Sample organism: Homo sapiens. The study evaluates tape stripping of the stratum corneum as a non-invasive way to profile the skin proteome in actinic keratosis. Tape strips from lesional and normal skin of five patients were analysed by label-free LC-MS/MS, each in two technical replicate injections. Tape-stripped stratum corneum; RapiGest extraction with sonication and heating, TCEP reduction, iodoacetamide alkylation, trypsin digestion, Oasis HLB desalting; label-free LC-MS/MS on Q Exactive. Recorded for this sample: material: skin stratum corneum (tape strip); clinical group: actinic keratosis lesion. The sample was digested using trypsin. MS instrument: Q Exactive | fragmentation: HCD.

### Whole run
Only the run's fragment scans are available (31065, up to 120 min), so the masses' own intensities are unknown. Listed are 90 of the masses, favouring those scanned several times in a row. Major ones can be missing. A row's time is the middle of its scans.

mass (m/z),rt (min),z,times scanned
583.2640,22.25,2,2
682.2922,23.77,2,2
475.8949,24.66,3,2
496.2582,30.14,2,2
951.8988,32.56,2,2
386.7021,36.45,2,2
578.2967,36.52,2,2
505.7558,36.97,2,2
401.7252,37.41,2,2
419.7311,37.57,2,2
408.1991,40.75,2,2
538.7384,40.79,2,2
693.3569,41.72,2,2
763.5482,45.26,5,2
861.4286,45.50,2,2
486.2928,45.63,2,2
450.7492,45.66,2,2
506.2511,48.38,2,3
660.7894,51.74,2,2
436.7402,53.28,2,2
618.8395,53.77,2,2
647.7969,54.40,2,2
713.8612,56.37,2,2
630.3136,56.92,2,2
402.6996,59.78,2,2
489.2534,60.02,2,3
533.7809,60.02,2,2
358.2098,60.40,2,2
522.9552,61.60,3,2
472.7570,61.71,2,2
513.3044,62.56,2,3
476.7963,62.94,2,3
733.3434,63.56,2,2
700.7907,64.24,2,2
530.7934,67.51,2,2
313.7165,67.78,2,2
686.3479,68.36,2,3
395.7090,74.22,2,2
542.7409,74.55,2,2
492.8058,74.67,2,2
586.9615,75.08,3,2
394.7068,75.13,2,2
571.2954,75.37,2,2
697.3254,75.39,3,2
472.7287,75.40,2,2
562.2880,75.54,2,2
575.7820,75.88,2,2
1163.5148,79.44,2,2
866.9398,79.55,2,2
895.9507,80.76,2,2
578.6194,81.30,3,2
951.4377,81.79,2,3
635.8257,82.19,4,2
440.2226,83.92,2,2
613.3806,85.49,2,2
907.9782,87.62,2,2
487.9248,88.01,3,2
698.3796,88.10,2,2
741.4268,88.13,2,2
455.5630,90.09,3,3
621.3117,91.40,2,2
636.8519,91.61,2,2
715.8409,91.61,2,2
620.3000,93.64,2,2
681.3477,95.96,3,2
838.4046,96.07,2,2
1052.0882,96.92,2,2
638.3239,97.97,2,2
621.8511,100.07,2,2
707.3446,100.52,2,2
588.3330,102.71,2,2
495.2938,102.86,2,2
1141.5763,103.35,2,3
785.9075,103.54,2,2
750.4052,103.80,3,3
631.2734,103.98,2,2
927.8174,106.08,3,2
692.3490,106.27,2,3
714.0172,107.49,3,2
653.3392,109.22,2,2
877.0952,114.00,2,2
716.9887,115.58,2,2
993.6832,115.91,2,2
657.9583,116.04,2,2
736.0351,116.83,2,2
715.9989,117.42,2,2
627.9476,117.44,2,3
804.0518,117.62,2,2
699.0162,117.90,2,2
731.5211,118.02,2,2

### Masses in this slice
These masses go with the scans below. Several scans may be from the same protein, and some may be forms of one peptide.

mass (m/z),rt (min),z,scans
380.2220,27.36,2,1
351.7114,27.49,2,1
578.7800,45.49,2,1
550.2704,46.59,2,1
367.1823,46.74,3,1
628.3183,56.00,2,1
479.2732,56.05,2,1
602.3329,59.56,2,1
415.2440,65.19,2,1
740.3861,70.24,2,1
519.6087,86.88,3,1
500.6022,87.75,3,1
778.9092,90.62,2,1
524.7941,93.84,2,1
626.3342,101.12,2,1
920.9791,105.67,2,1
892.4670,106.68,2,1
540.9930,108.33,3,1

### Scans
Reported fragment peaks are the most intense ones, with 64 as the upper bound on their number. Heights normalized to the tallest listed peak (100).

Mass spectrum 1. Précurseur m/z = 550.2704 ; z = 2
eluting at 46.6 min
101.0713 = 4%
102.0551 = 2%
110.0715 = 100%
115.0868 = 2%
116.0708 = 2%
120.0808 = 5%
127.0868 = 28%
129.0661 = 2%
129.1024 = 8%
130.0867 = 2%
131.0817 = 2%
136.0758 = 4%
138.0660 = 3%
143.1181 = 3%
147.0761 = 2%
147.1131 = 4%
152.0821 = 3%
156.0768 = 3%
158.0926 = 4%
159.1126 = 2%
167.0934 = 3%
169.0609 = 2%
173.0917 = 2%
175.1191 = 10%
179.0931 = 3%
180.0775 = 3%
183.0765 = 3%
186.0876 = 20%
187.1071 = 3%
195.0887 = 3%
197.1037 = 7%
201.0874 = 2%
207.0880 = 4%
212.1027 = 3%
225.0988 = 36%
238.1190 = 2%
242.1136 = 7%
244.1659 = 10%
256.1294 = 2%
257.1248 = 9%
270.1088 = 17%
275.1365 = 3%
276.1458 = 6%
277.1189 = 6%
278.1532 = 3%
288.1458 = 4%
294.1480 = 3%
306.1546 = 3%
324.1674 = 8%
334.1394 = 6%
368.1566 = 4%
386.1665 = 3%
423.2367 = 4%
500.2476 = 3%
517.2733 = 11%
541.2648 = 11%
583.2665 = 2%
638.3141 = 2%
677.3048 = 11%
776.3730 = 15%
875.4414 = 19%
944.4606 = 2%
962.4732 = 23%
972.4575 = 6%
Likeliest peptide: HSVVC(cam)PASSR
Match confidence: confident, 99%
Source protein: Lymphocyte antigen 6D (LY6D, Q14210)
Fragment ions: imm(H) at 110.0715, y1-NH3 at 158.0926, int(SV-CO) at 159.1126, y1 at 175.1191, int(SV) at 187.1071, a2 at 197.1037, b2-H2O at 207.0880, b2 at 225.0988, int(PAS-H2O) at 238.1190, int(PAS) at 256.1294, b3-H2O at 306.1546, b3 at 324.1674, b4 at 423.2367, y5-NH3 at 500.2476, y5 at 517.2733, prec-H2O++ at 541.2648, b5 at 583.2665, y6 at 677.3048, y7 at 776.3730, y8 at 875.4414, y9-H2O at 944.4606, y9 at 962.4732

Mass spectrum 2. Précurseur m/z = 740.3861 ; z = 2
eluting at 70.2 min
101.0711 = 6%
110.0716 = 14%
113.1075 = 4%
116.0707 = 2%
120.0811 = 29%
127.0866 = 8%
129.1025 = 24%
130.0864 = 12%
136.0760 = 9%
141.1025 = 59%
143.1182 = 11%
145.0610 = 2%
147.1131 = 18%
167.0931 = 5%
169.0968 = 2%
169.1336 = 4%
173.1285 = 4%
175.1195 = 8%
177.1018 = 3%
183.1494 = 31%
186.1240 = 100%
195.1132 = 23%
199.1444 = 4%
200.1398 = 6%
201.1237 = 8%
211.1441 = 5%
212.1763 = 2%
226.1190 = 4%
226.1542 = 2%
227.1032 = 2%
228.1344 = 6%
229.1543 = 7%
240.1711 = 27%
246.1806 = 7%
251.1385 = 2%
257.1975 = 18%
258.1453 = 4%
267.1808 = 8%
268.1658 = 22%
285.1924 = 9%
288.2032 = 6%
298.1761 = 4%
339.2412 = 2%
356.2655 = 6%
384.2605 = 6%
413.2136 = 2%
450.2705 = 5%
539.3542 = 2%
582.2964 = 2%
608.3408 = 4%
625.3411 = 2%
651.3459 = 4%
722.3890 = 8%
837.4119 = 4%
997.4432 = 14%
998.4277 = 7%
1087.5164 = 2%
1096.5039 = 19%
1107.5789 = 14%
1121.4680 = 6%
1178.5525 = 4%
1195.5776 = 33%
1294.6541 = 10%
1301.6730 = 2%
Likeliest peptide: (cam)-KVVVC(cam)DNGTGFVK
Match confidence: fairly confident, 90%
Source protein: Actin-related protein 2 (ACTR2, P61160)
Fragment ions: imm(F) at 120.0811, y1-H2O at 129.1025, y1-NH3 at 130.0864, y1 at 147.1131, b1 at 186.1240, int(VV) at 199.1444, y2-NH3 at 229.1543, y2 at 246.1806, a2 at 257.1975, b2-H2O at 267.1808, b2-NH3 at 268.1658, b2 at 285.1924, a3 at 356.2655, b3 at 384.2605, y4 at 450.2705, y6 at 608.3408, y7 at 722.3890, y8 at 837.4119, y9 at 997.4432, b10 at 1087.5164, y10 at 1096.5039, y11-NH3 at 1178.5525, y11 at 1195.5776, y12 at 1294.6541

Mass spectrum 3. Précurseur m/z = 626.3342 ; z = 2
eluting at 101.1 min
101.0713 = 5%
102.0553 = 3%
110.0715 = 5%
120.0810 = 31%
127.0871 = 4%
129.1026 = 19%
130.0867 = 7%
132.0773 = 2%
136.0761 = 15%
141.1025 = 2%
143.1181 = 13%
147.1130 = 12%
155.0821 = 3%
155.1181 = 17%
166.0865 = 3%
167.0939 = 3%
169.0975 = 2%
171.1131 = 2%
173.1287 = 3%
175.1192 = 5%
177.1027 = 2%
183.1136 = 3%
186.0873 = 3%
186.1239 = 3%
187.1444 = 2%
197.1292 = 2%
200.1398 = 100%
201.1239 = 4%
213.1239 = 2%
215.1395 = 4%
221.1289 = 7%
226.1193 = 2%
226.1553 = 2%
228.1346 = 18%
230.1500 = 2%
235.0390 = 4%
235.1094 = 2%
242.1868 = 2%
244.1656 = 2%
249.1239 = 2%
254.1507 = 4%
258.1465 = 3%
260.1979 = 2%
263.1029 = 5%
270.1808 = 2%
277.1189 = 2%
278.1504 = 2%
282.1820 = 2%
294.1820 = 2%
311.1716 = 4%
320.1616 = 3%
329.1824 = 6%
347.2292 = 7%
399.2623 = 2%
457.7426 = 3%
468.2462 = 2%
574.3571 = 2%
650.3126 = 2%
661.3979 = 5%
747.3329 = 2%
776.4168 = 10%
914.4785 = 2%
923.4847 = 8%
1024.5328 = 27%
Likeliest peptide: (cam)-GITFDSGGISIK
Match confidence: leaning, 70%
Source protein: Cytosol aminopeptidase (LAP3, P28838), if the peptide is right
Fragment ions: imm(F) at 120.0810, y1-H2O at 129.1026, y1-NH3 at 130.0867, int(GI-CO) at 143.1181, y1 at 147.1130, int(GI) at 171.1131, int(IS-CO) at 173.1287, int(IS-H2O) at 183.1136, int(IT-CO) at 187.1444, int(IT-H2O) at 197.1292, a2 at 200.1398, int(IS) at 201.1239, int(IT) at 215.1395, int(TF-CO) at 221.1289, b2 at 228.1346, int(FD-CO) at 235.1094, y2-H2O at 242.1868, int(TF) at 249.1239, int(GIS) at 258.1465, y2 at 260.1979, int(FD) at 263.1029, b3-H2O at 311.1716, b3 at 329.1824, y3 at 347.2292, y6 at 574.3571, y8 at 776.4168, y9 at 923.4847, y10 at 1024.5328

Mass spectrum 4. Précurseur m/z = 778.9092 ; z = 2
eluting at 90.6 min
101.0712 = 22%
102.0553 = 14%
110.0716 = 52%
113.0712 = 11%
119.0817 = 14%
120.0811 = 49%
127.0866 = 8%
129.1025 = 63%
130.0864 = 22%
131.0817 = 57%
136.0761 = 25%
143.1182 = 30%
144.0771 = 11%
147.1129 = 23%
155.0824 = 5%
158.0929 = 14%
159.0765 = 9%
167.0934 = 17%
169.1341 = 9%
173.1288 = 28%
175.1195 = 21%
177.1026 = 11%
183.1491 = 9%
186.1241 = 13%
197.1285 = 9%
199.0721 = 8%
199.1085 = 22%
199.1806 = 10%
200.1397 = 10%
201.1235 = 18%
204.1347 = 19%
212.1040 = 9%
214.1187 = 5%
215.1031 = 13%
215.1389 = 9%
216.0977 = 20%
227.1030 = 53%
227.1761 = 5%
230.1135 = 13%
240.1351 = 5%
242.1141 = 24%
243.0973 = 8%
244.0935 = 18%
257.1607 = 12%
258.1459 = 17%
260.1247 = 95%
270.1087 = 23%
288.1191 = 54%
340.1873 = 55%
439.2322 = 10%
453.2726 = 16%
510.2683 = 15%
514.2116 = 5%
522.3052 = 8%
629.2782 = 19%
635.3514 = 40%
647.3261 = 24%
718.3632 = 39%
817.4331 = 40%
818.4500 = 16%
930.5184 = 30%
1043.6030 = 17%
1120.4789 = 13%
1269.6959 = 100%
Likeliest peptide: (cam)-TEPELLVAHAYTR
Match confidence: leaning, 65%
Runners-up: TE(cam)PELLVAHAYTR (doubtful, 15%)
The doubt is over which residue is modified.
Source protein: Heme oxygenase 1 (HMOX1, P09601)
Fragment ions, taking the likeliest candidate: imm(E) at 102.0553, imm(H) at 110.0716, a1 at 131.0817, imm(Y) at 136.0761, y1-NH3 at 158.0929, b1 at 159.0765, y1 at 175.1195, int(EP-CO) at 199.1085, int(LL-CO) at 199.1806, int(EP) at 227.1030, int(LL) at 227.1761, a2 at 260.1247, b2-H2O at 270.1087, b2 at 288.1191, int(PEL) at 340.1873, y3 at 439.2322, int(PELL) at 453.2726, y4 at 510.2683, b4 at 514.2116, y9++ at 522.3052, y11++ at 635.3514, y5 at 647.3261, y6 at 718.3632, y7 at 817.4331, y8 at 930.5184, y9 at 1043.6030, y11 at 1269.6959

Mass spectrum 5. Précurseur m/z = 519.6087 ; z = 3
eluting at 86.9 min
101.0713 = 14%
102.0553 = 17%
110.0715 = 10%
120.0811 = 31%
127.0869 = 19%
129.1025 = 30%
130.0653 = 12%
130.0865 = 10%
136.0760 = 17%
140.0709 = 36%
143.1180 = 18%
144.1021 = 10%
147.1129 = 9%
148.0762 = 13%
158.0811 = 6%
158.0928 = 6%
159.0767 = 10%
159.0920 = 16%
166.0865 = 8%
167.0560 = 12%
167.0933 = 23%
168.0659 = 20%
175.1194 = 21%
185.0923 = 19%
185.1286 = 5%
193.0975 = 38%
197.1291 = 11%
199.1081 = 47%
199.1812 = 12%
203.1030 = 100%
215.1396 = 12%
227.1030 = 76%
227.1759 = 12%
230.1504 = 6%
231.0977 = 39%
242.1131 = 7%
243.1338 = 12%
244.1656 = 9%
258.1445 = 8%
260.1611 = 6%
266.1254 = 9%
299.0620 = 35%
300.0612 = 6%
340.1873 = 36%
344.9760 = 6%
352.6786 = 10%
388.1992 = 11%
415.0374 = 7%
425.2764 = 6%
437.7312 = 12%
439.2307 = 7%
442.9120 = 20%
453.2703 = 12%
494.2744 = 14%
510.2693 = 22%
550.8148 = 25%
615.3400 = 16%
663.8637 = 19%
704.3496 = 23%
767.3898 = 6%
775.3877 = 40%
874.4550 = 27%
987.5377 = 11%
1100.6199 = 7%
Likeliest peptide: TEPELLVAH(cam)AYTR
Match confidence: fairly confident, 90%
Source protein: Heme oxygenase 1 (HMOX1, P09601)
Fragment ions: imm(E) at 102.0553, imm(H) at 110.0715, imm(Y) at 136.0760, y1-NH3 at 158.0928, y1 at 175.1194, a2 at 203.1030, b2 at 231.0977, int(PEL) at 340.1873, y5++ at 352.6786, y6++ at 388.1992, y7++ at 437.7312, y3 at 439.2307, y11+++ at 442.9120, int(PELL) at 453.2703, y8++ at 494.2744, y4 at 510.2693, y9++ at 550.8148, y10++ at 615.3400, y11++ at 663.8637, y5 at 704.3496, y6 at 775.3877, y7 at 874.4550, y8 at 987.5377, y9 at 1100.6199

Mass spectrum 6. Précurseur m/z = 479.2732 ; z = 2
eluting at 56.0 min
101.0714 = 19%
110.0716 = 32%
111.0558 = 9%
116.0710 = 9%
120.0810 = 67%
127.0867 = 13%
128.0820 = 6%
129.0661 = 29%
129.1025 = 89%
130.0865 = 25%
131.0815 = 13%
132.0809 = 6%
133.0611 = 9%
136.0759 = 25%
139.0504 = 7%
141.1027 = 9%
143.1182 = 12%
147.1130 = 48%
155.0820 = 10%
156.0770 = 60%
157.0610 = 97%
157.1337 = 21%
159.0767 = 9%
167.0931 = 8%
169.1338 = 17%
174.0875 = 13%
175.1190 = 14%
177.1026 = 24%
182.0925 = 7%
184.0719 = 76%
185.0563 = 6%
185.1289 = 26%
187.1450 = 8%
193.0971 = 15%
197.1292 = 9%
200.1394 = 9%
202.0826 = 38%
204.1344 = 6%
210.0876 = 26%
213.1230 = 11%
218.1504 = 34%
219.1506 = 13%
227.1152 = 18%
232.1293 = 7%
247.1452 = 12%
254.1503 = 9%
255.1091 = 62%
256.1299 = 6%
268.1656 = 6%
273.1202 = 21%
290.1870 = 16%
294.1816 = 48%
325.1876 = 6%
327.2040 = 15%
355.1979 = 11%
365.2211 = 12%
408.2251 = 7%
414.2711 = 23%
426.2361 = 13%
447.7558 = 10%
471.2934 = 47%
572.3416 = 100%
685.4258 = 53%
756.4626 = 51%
Likeliest peptide: (cam)-GSAITGPVAK
Match confidence: leaning, 70%
Source protein: Large ribosomal subunit protein uL14 (RPL23, P62829), if the peptide is right
Fragment ions: y1-H2O at 129.1025, y1-NH3 at 130.0865, y1 at 147.1130, a2 at 174.0875, b2-H2O at 184.0719, y2-H2O at 200.1394, b2 at 202.0826, y2 at 218.1504, int(GPV) at 254.1503, b3-H2O at 255.1091, int(TGP) at 256.1299, int(PVA) at 268.1656, b3 at 273.1202, int(GPVA) at 325.1876, int(TGPV) at 355.1979, y4 at 414.2711, y5 at 471.2934, y6 at 572.3416, y7 at 685.4258, y8 at 756.4626

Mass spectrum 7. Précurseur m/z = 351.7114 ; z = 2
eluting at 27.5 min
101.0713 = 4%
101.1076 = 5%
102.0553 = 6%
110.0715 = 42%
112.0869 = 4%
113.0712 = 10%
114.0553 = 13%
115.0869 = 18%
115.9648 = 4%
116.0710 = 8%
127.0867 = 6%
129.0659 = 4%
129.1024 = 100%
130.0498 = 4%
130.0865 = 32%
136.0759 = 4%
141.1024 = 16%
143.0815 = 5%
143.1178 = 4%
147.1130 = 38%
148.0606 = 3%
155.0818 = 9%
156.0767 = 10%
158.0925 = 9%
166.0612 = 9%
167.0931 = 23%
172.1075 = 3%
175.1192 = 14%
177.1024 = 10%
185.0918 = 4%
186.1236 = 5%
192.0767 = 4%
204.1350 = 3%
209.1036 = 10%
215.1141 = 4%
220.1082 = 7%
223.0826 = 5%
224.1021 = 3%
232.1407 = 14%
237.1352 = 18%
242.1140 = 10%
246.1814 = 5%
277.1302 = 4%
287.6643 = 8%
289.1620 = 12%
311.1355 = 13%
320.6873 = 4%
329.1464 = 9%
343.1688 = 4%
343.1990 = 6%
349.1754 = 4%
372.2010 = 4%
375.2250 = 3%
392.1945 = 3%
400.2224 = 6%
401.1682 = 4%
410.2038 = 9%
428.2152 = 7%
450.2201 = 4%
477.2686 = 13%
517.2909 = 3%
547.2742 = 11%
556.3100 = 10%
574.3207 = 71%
Likeliest peptide: KPGSSVK
Match confidence: fairly confident, 95%
Source protein: Immunoglobulin heavy variable 1-69D (IGHV1-69D, A0A0B4J2H0) (or a close relative)
Fragment ions: a1 at 101.1076, y1-H2O at 129.1024, y1-NH3 at 130.0865, y1 at 147.1130, int(PGS-H2O) at 224.1021, int(PGS) at 242.1140, y2 at 246.1814, y6++ at 287.6643, int(PGSS) at 329.1464, prec-NH3++ at 343.1990, int(PGSSV) at 428.2152, y5 at 477.2686, b6 at 556.3100, y6 at 574.3207

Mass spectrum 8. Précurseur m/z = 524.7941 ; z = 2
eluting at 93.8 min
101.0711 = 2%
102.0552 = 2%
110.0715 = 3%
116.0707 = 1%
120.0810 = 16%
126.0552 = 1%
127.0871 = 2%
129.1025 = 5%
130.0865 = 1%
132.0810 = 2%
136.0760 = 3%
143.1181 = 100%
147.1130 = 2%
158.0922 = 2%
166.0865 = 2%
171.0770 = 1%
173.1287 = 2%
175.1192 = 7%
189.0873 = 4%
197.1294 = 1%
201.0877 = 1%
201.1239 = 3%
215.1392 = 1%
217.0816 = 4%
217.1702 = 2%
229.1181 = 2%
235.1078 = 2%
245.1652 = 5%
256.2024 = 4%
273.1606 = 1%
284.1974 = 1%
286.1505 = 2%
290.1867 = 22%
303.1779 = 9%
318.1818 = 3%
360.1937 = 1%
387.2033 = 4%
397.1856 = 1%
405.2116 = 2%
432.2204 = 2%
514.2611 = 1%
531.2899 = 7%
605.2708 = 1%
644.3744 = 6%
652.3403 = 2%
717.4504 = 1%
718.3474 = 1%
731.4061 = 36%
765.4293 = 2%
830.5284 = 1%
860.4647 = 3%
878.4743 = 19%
Likeliest peptide: (cam)-IFSIVEQR
Match confidence: fairly confident, 85%
Source protein: Histidine--tRNA ligase, cytoplasmic (HARS1, P12081)
Fragment ions: imm(Q) at 101.0711, imm(E) at 102.0552, imm(F) at 120.0810, a1 at 143.1181, y1-NH3 at 158.0922, int(SI-CO) at 173.1287, y1 at 175.1192, int(SI) at 201.1239, int(VE) at 229.1181, int(FS) at 235.1078, y2-NH3 at 286.1505, a2 at 290.1867, y2 at 303.1779, b2 at 318.1818, b3-H2O at 387.2033, b3 at 405.2116, y3 at 432.2204, y4-NH3 at 514.2611, y4 at 531.2899, y5 at 644.3744, y6 at 731.4061, y7-H2O at 860.4647, y7 at 878.4743

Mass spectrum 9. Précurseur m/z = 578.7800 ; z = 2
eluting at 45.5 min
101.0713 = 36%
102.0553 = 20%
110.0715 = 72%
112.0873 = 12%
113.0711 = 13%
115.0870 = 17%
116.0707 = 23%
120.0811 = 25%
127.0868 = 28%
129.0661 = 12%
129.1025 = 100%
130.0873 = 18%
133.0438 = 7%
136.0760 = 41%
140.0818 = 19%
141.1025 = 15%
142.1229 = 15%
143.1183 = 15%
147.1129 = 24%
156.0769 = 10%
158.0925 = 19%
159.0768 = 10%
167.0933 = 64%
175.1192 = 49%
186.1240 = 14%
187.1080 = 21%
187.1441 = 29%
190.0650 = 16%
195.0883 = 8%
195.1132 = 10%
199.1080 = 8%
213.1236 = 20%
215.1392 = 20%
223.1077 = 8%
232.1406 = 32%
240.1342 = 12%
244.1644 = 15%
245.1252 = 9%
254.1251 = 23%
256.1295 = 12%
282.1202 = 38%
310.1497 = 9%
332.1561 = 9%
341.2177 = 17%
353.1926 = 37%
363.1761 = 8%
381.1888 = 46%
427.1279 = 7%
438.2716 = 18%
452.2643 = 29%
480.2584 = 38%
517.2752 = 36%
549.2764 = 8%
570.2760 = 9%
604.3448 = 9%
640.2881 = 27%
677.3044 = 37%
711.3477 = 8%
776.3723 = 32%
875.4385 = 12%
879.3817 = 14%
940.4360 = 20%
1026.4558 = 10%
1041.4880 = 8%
Against scan 1, the neutral mass is about 57.02 Da heavier. The peaks in common include that scan's y1, y5, y6, y7 and y8. Shifted by that mass: scan 1's b2 to 282.1202, b3 to 381.1888, b4 to 480.2584, b5 to 640.2881.
Likeliest peptide: (cam)-HSVVC(cam)PASSR
Match confidence: tentative, 55%
Runners-up: H(cam)SVVC(cam)PASSR (doubtful, 30%)
The doubt is over which residue is modified.
Source protein: Lymphocyte antigen 6D (LY6D, Q14210)
Fragment ions, taking the likeliest candidate: imm(H) at 110.0715, imm(R-NH3) at 112.0873, imm(C(cam)) at 133.0438, y1-NH3 at 158.0925, int(AS) at 159.0768, a1 at 167.0933, y1 at 175.1192, int(SV) at 187.1080, b1 at 195.0883, y2-NH3 at 245.1252, a2 at 254.1251, int(PAS) at 256.1295, b2 at 282.1202, y3-NH3 at 332.1561, a3 at 353.1926, b3-H2O at 363.1761, b3 at 381.1888, a4 at 452.2643, b4 at 480.2584, y5 at 517.2752, b5 at 640.2881, y6 at 677.3044, y7 at 776.3723, y8 at 875.4385

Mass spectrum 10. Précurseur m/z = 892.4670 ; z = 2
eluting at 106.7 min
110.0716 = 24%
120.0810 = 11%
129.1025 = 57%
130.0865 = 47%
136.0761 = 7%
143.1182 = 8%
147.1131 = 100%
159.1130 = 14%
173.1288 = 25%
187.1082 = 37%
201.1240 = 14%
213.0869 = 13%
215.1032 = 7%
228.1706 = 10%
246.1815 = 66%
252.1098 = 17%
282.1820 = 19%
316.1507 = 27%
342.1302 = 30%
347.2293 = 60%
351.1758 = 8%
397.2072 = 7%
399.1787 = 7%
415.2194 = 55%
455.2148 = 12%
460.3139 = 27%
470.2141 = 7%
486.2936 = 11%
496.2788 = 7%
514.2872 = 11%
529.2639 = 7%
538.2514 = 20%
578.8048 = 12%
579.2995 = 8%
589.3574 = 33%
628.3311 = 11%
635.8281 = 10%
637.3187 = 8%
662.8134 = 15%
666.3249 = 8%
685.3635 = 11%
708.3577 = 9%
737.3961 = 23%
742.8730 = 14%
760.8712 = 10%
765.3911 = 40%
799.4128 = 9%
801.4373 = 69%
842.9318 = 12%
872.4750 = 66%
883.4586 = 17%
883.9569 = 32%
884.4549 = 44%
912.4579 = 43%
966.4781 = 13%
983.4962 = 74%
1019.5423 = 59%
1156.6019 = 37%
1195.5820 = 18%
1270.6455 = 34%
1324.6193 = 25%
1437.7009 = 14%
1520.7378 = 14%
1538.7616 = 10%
Likeliest peptide: VSLDVNHFAPDELTVK
Match confidence: confident, 99%
Source protein: Heat shock protein beta-1 (HSPB1, P04792)
Fragment ions: imm(H) at 110.0716, imm(F) at 120.0810, y1-H2O at 129.1025, y1-NH3 at 130.0865, y1 at 147.1131, a2 at 159.1130, int(SL-CO) at 173.1288, b2 at 187.1082, int(SL) at 201.1240, int(PD) at 213.0869, int(DV) at 215.1032, y2-H2O at 228.1706, y2 at 246.1815, int(NH) at 252.1098, b3-H2O at 282.1820, int(SLD) at 316.1507, int(PDE) at 342.1302, y3 at 347.2293, int(VNH) at 351.1758, b4-H2O at 397.2072, int(NHF) at 399.1787, b4 at 415.2194, int(PDEL) at 455.2148, y4 at 460.3139, int(NHFA) at 470.2141, a5 at 486.2936, b5-H2O at 496.2788, b5 at 514.2872, y10++ at 578.8048, y5 at 589.3574, b6 at 628.3311, y11++ at 635.8281, b12++ at 662.8134, y12++ at 685.3635, a7 at 737.3961, y13++ at 742.8730, b14-H2O++ at 760.8712, b7 at 765.3911, y14++ at 799.4128, y7 at 801.4373, y15++ at 842.9318, y8 at 872.4750, prec-H2O++ at 883.4586, prec-NH3++ at 883.9569, prec-NH3++ isotope at 884.4549, b8 at 912.4579, b9-NH3 at 966.4781, b9 at 983.4962, y9 at 1019.5423, y10 at 1156.6019, b11 at 1195.5820, y11 at 1270.6455, b12 at 1324.6193, b13 at 1437.7009, b14-H2O at 1520.7378, b14 at 1538.7616

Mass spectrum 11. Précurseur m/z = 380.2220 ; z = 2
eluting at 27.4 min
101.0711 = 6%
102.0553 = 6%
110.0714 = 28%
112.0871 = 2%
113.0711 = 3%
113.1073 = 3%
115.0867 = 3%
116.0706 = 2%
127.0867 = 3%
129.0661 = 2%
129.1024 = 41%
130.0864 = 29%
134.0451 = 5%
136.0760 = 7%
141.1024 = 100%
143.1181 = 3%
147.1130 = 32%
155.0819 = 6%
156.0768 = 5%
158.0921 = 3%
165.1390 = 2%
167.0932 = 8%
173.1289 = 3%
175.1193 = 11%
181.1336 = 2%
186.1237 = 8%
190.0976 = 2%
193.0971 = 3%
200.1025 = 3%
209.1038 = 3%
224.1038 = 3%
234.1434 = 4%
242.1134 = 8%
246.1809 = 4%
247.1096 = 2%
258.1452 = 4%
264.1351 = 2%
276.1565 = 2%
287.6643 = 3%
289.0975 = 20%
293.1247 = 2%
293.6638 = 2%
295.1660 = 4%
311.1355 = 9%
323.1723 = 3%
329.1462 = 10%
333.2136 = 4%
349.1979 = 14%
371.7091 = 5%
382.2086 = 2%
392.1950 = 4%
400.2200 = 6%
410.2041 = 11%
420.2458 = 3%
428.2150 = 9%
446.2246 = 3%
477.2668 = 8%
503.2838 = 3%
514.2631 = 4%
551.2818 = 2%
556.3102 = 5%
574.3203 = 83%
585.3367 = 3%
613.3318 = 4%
Compared with scan 7, this peptide measures about 57.02 Da heavier. The peaks in common include that scan's y1, y2, y5, y6 and y6++. Moved by the same mass: that scan's b6 to 613.3318.
Likeliest peptide: (cam)-KPGSSVK
Match confidence: fairly confident, 90%
Source protein: Immunoglobulin heavy variable 1-69D (IGHV1-69D, A0A0B4J2H0) (or a close relative)
Fragment ions: y1-H2O at 129.1024, y1-NH3 at 130.0864, y1 at 147.1130, b1 at 186.1237, int(PGS-H2O) at 224.1038, int(PGS) at 242.1134, y2 at 246.1809, y6++ at 287.6643, b3-NH3 at 323.1723, int(PGSS) at 329.1462, y3 at 333.2136, prec-NH3++ at 371.7091, b4-NH3 at 410.2041, y4 at 420.2458, int(PGSSV) at 428.2150, y5 at 477.2668, b5 at 514.2631, y6-H2O at 556.3102, y6 at 574.3203, a6 at 585.3367, b6 at 613.3318

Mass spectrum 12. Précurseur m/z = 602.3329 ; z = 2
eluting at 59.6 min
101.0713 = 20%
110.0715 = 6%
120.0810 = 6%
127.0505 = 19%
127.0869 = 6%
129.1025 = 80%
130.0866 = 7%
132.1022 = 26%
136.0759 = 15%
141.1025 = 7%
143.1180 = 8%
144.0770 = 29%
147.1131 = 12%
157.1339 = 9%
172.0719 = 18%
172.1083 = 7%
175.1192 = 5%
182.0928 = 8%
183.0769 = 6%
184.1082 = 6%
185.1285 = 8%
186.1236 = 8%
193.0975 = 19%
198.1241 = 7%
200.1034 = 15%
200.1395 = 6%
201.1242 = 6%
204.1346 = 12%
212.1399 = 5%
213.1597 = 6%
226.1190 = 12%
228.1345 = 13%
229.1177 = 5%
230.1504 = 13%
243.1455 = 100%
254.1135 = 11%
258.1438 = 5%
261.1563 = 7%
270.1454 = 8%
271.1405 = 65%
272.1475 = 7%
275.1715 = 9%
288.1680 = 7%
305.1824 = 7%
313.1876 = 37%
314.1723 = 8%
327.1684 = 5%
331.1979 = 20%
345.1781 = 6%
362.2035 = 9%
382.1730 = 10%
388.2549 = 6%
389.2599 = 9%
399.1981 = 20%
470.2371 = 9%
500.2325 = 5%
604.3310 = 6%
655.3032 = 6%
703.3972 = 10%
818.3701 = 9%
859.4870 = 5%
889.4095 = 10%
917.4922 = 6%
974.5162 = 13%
Likeliest peptide: TKDGVVE(cam)ITGK
Match confidence: doubtful, 35%
Source protein: Heat shock protein beta-1 (HSPB1, P04792), if the peptide is right
Fragment ions: y1-H2O at 129.1025, y1-NH3 at 130.0866, y1 at 147.1131, y2-H2O at 186.1236, y2 at 204.1346, b2-H2O at 212.1399, b2 at 230.1504, y3 at 305.1824, b3-H2O at 327.1684, b3 at 345.1781, y5 at 604.3310, y6 at 703.3972, y8 at 859.4870, y9 at 974.5162

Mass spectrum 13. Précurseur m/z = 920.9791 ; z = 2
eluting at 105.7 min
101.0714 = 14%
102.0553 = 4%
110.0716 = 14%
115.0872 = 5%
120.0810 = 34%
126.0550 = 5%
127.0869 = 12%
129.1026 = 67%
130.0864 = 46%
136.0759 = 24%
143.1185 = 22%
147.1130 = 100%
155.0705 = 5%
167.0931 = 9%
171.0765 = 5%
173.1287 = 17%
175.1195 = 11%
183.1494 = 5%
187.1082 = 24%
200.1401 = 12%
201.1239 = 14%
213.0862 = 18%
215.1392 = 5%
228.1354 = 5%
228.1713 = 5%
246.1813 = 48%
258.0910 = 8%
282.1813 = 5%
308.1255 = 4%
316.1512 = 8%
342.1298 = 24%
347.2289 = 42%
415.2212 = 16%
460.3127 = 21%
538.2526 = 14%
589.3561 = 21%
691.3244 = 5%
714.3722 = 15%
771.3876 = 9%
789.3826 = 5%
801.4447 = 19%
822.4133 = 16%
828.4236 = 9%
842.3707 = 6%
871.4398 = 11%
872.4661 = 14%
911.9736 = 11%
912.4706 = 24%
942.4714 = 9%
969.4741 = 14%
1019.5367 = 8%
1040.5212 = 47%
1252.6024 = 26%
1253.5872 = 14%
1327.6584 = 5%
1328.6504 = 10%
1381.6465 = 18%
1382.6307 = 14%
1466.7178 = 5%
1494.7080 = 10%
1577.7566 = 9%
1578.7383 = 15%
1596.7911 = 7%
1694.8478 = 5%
Relative to scan 10, this peptide measures about 57.02 Da heavier. Recurring here: scan 10's y1, y2, y3, y4, y5, y7, y8 and y9. Shifted by that mass: scan 10's b7 to 822.4133, b8 to 969.4741, b9 to 1040.5212, b11 to 1252.6024, b12 to 1381.6465.
Likeliest peptide: VSLDVNH(cam)FAPDELTVK
Match confidence: leaning, 75%
Source protein: Heat shock protein beta-1 (HSPB1, P04792), if the peptide is right
Fragment ions: imm(E) at 102.0553, imm(H) at 110.0716, imm(F) at 120.0810, y1-H2O at 129.1026, y1-NH3 at 130.0864, y1 at 147.1130, int(SL-CO) at 173.1287, b2 at 187.1082, int(SL) at 201.1239, int(PD) at 213.0862, int(LT) at 215.1392, y2-H2O at 228.1713, y2 at 246.1813, b3-H2O at 282.1813, int(SLD) at 316.1512, int(PDE) at 342.1298, y3 at 347.2289, b4 at 415.2212, y4 at 460.3127, y5 at 589.3561, b12++ at 691.3244, y13++ at 771.3876, b14-H2O++ at 789.3826, y7 at 801.4447, b7 at 822.4133, y15++ at 871.4398, y8 at 872.4661, prec-H2O++ at 911.9736, prec-NH3++ at 912.4706, b8 at 969.4741, y9 at 1019.5367, b9 at 1040.5212, b11 at 1252.6024, y11 at 1327.6584, b12 at 1381.6465, b13 at 1494.7080, b14-H2O at 1577.7566, b14-NH3 at 1578.7383, b15 at 1694.8478

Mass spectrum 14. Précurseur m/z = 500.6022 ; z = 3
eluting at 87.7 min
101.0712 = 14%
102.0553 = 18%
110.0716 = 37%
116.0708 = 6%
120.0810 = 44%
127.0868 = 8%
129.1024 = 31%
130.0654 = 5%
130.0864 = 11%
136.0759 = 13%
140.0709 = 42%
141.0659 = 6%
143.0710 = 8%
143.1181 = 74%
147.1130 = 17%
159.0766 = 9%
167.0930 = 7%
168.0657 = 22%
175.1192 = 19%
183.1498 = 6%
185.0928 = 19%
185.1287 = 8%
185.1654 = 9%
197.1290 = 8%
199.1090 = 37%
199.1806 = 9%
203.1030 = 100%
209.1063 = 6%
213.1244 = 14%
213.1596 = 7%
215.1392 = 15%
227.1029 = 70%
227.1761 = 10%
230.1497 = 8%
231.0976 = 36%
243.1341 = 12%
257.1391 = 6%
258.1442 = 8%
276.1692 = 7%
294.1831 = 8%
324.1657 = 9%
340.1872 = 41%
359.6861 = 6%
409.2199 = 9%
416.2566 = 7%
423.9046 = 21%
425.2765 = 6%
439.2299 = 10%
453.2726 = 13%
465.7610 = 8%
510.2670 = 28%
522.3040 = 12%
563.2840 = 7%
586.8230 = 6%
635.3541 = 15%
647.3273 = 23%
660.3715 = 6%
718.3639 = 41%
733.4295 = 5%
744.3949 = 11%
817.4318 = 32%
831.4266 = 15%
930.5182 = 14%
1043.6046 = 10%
Compared with scan 5, this peptide measures about 57.02 Da lighter. Recurring here: that scan's b2, y1, y3 and y4. Moved by the same mass, divided by the ion's charge: that scan's y5 to 647.3273, y5++ to 324.1657, y6 to 718.3639, y6++ to 359.6861, y7 to 817.4318.
Likeliest peptide: TEPELLVAHAYTR
Match confidence: confident, 99%
Source protein: Heme oxygenase 1 (HMOX1, P09601)
Fragment ions: imm(E) at 102.0553, imm(H) at 110.0716, imm(Y) at 136.0759, y1 at 175.1192, a2 at 203.1030, b2 at 231.0976, y2 at 276.1692, y5++ at 324.1657, int(PEL) at 340.1872, y6++ at 359.6861, y7++ at 409.2199, y11+++ at 423.9046, y3 at 439.2299, int(PELL) at 453.2726, y8++ at 465.7610, y4 at 510.2670, y9++ at 522.3040, y10++ at 586.8230, y11++ at 635.3541, y5 at 647.3273, y6 at 718.3639, y7 at 817.4318, y8 at 930.5182, y9 at 1043.6046

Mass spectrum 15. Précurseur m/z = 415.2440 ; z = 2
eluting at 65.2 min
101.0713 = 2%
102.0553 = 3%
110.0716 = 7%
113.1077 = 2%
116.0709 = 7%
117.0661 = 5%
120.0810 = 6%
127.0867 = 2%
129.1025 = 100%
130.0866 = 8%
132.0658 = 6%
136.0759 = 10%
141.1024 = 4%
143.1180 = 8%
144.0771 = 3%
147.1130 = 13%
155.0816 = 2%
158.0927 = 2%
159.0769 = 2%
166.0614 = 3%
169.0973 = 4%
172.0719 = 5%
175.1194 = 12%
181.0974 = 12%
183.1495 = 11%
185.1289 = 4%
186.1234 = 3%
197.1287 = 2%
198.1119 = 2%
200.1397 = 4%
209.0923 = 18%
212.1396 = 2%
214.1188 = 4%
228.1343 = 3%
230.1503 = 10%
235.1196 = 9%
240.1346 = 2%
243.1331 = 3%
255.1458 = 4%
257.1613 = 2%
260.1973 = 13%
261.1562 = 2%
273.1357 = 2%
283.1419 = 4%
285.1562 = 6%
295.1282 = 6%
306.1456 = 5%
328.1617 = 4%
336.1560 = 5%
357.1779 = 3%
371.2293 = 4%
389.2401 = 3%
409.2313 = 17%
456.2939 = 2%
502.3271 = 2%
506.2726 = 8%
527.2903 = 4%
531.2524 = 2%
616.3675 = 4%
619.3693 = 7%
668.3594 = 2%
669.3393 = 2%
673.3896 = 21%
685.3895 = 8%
Likeliest peptide: (cam)-VGNIEIK
Match confidence: fairly confident, 90%
Source protein: Actin-related protein 2 (ACTR2, P61160)
Fragment ions: imm(E) at 102.0553, a1 at 129.1025, y1-NH3 at 130.0866, y1 at 147.1130, a2 at 186.1234, b2 at 214.1188, y2 at 260.1973, int(GNI) at 285.1562, b3 at 328.1617, int(NIE) at 357.1779, y3-H2O at 371.2293, y3 at 389.2401, y4 at 502.3271, y5 at 616.3675, y6 at 673.3896

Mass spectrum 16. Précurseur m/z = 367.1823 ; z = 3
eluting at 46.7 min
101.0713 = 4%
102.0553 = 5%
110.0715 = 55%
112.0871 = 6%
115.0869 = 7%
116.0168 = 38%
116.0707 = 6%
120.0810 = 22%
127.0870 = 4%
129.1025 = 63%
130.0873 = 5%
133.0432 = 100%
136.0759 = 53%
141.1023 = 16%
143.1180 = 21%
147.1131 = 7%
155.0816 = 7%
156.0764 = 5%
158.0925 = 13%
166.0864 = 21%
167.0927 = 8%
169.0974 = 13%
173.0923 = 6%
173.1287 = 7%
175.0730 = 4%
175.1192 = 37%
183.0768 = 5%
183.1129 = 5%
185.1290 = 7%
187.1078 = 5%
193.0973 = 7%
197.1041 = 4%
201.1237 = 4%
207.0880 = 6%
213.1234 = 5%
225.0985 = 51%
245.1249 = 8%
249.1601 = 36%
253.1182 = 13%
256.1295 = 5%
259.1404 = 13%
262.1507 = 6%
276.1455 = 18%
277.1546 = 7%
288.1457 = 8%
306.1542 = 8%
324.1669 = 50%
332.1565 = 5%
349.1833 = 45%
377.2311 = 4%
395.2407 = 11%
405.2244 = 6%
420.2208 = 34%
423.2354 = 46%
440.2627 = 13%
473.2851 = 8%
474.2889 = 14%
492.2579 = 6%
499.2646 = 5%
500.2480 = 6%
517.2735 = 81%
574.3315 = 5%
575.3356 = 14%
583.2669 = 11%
The same neutral mass as scan 1, in a different charge state and at about the same time. The peaks in common include that scan's b2, b3, b4, b5, y1 and y5.
Likeliest peptide: HSVVC(cam)PASSR
Match confidence: confident, 99%
Source protein: Lymphocyte antigen 6D (LY6D, Q14210)
Fragment ions: imm(H) at 110.0715, imm(R-NH3) at 112.0871, imm(C(cam)) at 133.0432, int(PA-CO) at 141.1023, y1-NH3 at 158.0925, int(PA) at 169.0974, int(SS) at 175.0730, y1 at 175.1192, int(SV) at 187.1078, a2 at 197.1041, b2-H2O at 207.0880, b2 at 225.0985, y2-NH3 at 245.1249, int(PAS) at 256.1295, y5++ at 259.1404, y2 at 262.1507, b3-H2O at 306.1542, b3 at 324.1669, y3-NH3 at 332.1565, y3 at 349.1833, a4 at 395.2407, b4-H2O at 405.2244, y4 at 420.2208, b4 at 423.2354, y5-H2O at 499.2646, y5-NH3 at 500.2480, y5 at 517.2735, b5 at 583.2669

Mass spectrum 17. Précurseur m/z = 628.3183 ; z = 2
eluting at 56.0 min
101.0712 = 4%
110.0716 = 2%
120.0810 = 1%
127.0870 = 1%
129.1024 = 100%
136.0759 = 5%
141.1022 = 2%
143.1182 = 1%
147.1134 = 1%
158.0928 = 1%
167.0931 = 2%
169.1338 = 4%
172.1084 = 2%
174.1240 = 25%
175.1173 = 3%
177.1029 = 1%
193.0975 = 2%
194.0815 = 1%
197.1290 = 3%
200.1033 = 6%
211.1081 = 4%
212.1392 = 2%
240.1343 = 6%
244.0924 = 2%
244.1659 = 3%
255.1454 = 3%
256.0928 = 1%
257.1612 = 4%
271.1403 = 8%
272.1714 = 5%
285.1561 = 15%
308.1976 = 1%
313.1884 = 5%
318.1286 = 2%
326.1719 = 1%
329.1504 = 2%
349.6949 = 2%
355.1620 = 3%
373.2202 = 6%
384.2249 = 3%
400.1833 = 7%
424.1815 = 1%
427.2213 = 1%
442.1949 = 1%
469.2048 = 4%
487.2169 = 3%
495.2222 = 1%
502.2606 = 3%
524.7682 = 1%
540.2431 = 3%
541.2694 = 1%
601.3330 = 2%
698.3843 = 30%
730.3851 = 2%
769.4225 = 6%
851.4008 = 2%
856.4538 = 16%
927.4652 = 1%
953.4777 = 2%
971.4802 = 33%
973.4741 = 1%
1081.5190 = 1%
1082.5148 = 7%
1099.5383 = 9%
Likeliest peptide: (cam)-VQDSAPVETPR
Match confidence: fairly confident, 85%
Source protein: Heme oxygenase 1 (HMOX1, P09601)
Fragment ions: imm(Q) at 101.0712, a1 at 129.1024, y1-NH3 at 158.0928, int(PV-CO) at 169.1338, y1 at 175.1173, int(PV) at 197.1290, int(QD) at 244.0924, y2-NH3 at 255.1454, a2 at 257.1612, y2 at 272.1714, b2 at 285.1561, int(PVE) at 326.1719, y6++ at 349.6949, y3 at 373.2202, b3 at 400.1833, int(PVET) at 427.2213, b4-H2O at 469.2048, b4 at 487.2169, y4 at 502.2606, b5-H2O at 540.2431, y10-H2O++ at 541.2694, y5 at 601.3330, y6 at 698.3843, y7 at 769.4225, y8 at 856.4538, y9-H2O at 953.4777, y9 at 971.4802, b10 at 1081.5190, y10-NH3 at 1082.5148, y10 at 1099.5383

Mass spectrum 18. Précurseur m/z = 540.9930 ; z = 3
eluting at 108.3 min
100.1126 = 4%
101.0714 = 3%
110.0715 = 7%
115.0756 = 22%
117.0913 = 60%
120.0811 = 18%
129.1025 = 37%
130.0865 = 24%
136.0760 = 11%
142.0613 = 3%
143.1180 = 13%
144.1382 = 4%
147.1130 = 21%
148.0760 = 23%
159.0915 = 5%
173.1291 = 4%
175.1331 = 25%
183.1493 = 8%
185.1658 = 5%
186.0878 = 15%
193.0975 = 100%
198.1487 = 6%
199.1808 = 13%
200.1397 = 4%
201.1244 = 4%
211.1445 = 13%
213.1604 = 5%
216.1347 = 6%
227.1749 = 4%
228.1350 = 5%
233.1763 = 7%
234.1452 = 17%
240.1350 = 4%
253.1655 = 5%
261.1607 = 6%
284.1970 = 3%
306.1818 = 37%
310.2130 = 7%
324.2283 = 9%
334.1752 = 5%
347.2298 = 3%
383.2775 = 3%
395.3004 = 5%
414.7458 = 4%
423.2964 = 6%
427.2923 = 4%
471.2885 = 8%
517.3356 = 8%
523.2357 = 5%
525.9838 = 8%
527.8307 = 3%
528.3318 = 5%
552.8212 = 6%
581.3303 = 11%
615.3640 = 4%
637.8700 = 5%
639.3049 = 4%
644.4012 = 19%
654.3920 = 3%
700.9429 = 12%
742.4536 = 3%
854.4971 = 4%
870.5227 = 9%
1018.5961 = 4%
Likeliest peptide: (cam)-YLLRPLGPHGLLSK
Match confidence: fairly confident, 85%
Source protein: Heparanase (HPSE, Q9Y251)
Fragment ions: imm(H) at 110.0715, y1-H2O at 129.1025, y1-NH3 at 130.0865, imm(Y) at 136.0760, y1 at 147.1130, int(LS-CO) at 173.1291, int(PL-CO) at 183.1493, a1 at 193.0975, int(LL-CO) at 199.1808, int(LS) at 201.1244, int(PL) at 211.1445, y2-H2O at 216.1347, int(LL) at 227.1749, y2 at 234.1452, int(GLL) at 284.1970, a2 at 306.1818, b2 at 334.1752, y3 at 347.2298, int(LLR) at 383.2775, y5 at 517.3356, b9++ at 552.8212, b10++ at 581.3303, b11++ at 637.8700, y12++ at 644.4012, y6 at 654.3920, y13++ at 700.9429, b7 at 870.5227, y10 at 1018.5961

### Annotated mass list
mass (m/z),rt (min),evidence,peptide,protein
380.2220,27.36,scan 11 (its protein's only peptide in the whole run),(cam)-KPGSSVK,IGHV1-69D (or a close relative) (rests on one peptide)
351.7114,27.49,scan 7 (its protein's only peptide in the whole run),KPGSSVK,IGHV1-69D (or a close relative) (rests on one peptide)
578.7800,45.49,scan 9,(cam)-HSVVC(cam)PASSR (site uncertain),LY6D
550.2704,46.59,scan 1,HSVVC(cam)PASSR,LY6D
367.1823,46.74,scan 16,HSVVC(cam)PASSR,LY6D
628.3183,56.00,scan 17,(cam)-VQDSAPVETPR,HMOX1
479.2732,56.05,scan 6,(cam)-GSAITGPVAK (uncertain),"RPL23, if the peptide is right"
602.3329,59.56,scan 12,TKDGVVE(cam)ITGK (only a guess),"HSPB1, if the peptide is right"
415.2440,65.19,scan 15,(cam)-VGNIEIK,ACTR2
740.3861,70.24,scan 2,(cam)-KVVVC(cam)DNGTGFVK,ACTR2
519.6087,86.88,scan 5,TEPELLVAH(cam)AYTR,HMOX1
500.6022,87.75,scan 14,TEPELLVAHAYTR,HMOX1
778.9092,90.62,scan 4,(cam)-TEPELLVAHAYTR (site uncertain),HMOX1
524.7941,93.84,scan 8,(cam)-IFSIVEQR,HARS1
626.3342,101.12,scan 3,(cam)-GITFDSGGISIK (uncertain),"LAP3, if the peptide is right"
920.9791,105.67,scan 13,VSLDVNH(cam)FAPDELTVK (uncertain),"HSPB1, if the peptide is right"
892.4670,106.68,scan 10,VSLDVNHFAPDELTVK,HSPB1
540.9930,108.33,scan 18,(cam)-YLLRPLGPHGLLSK,HPSE

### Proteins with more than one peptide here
- Scans 2 and 15: 2 peptides of Actin-related protein 2 (ACTR2, P61160). These scans cover residues 7-19 and 47-53 of its 394 residues.
- Scans 4, 5, 14 and 17: 2 peptides of Heme oxygenase 1 (HMOX1, P09601). These scans cover residues 124-136 and 244-254 of its 288 residues.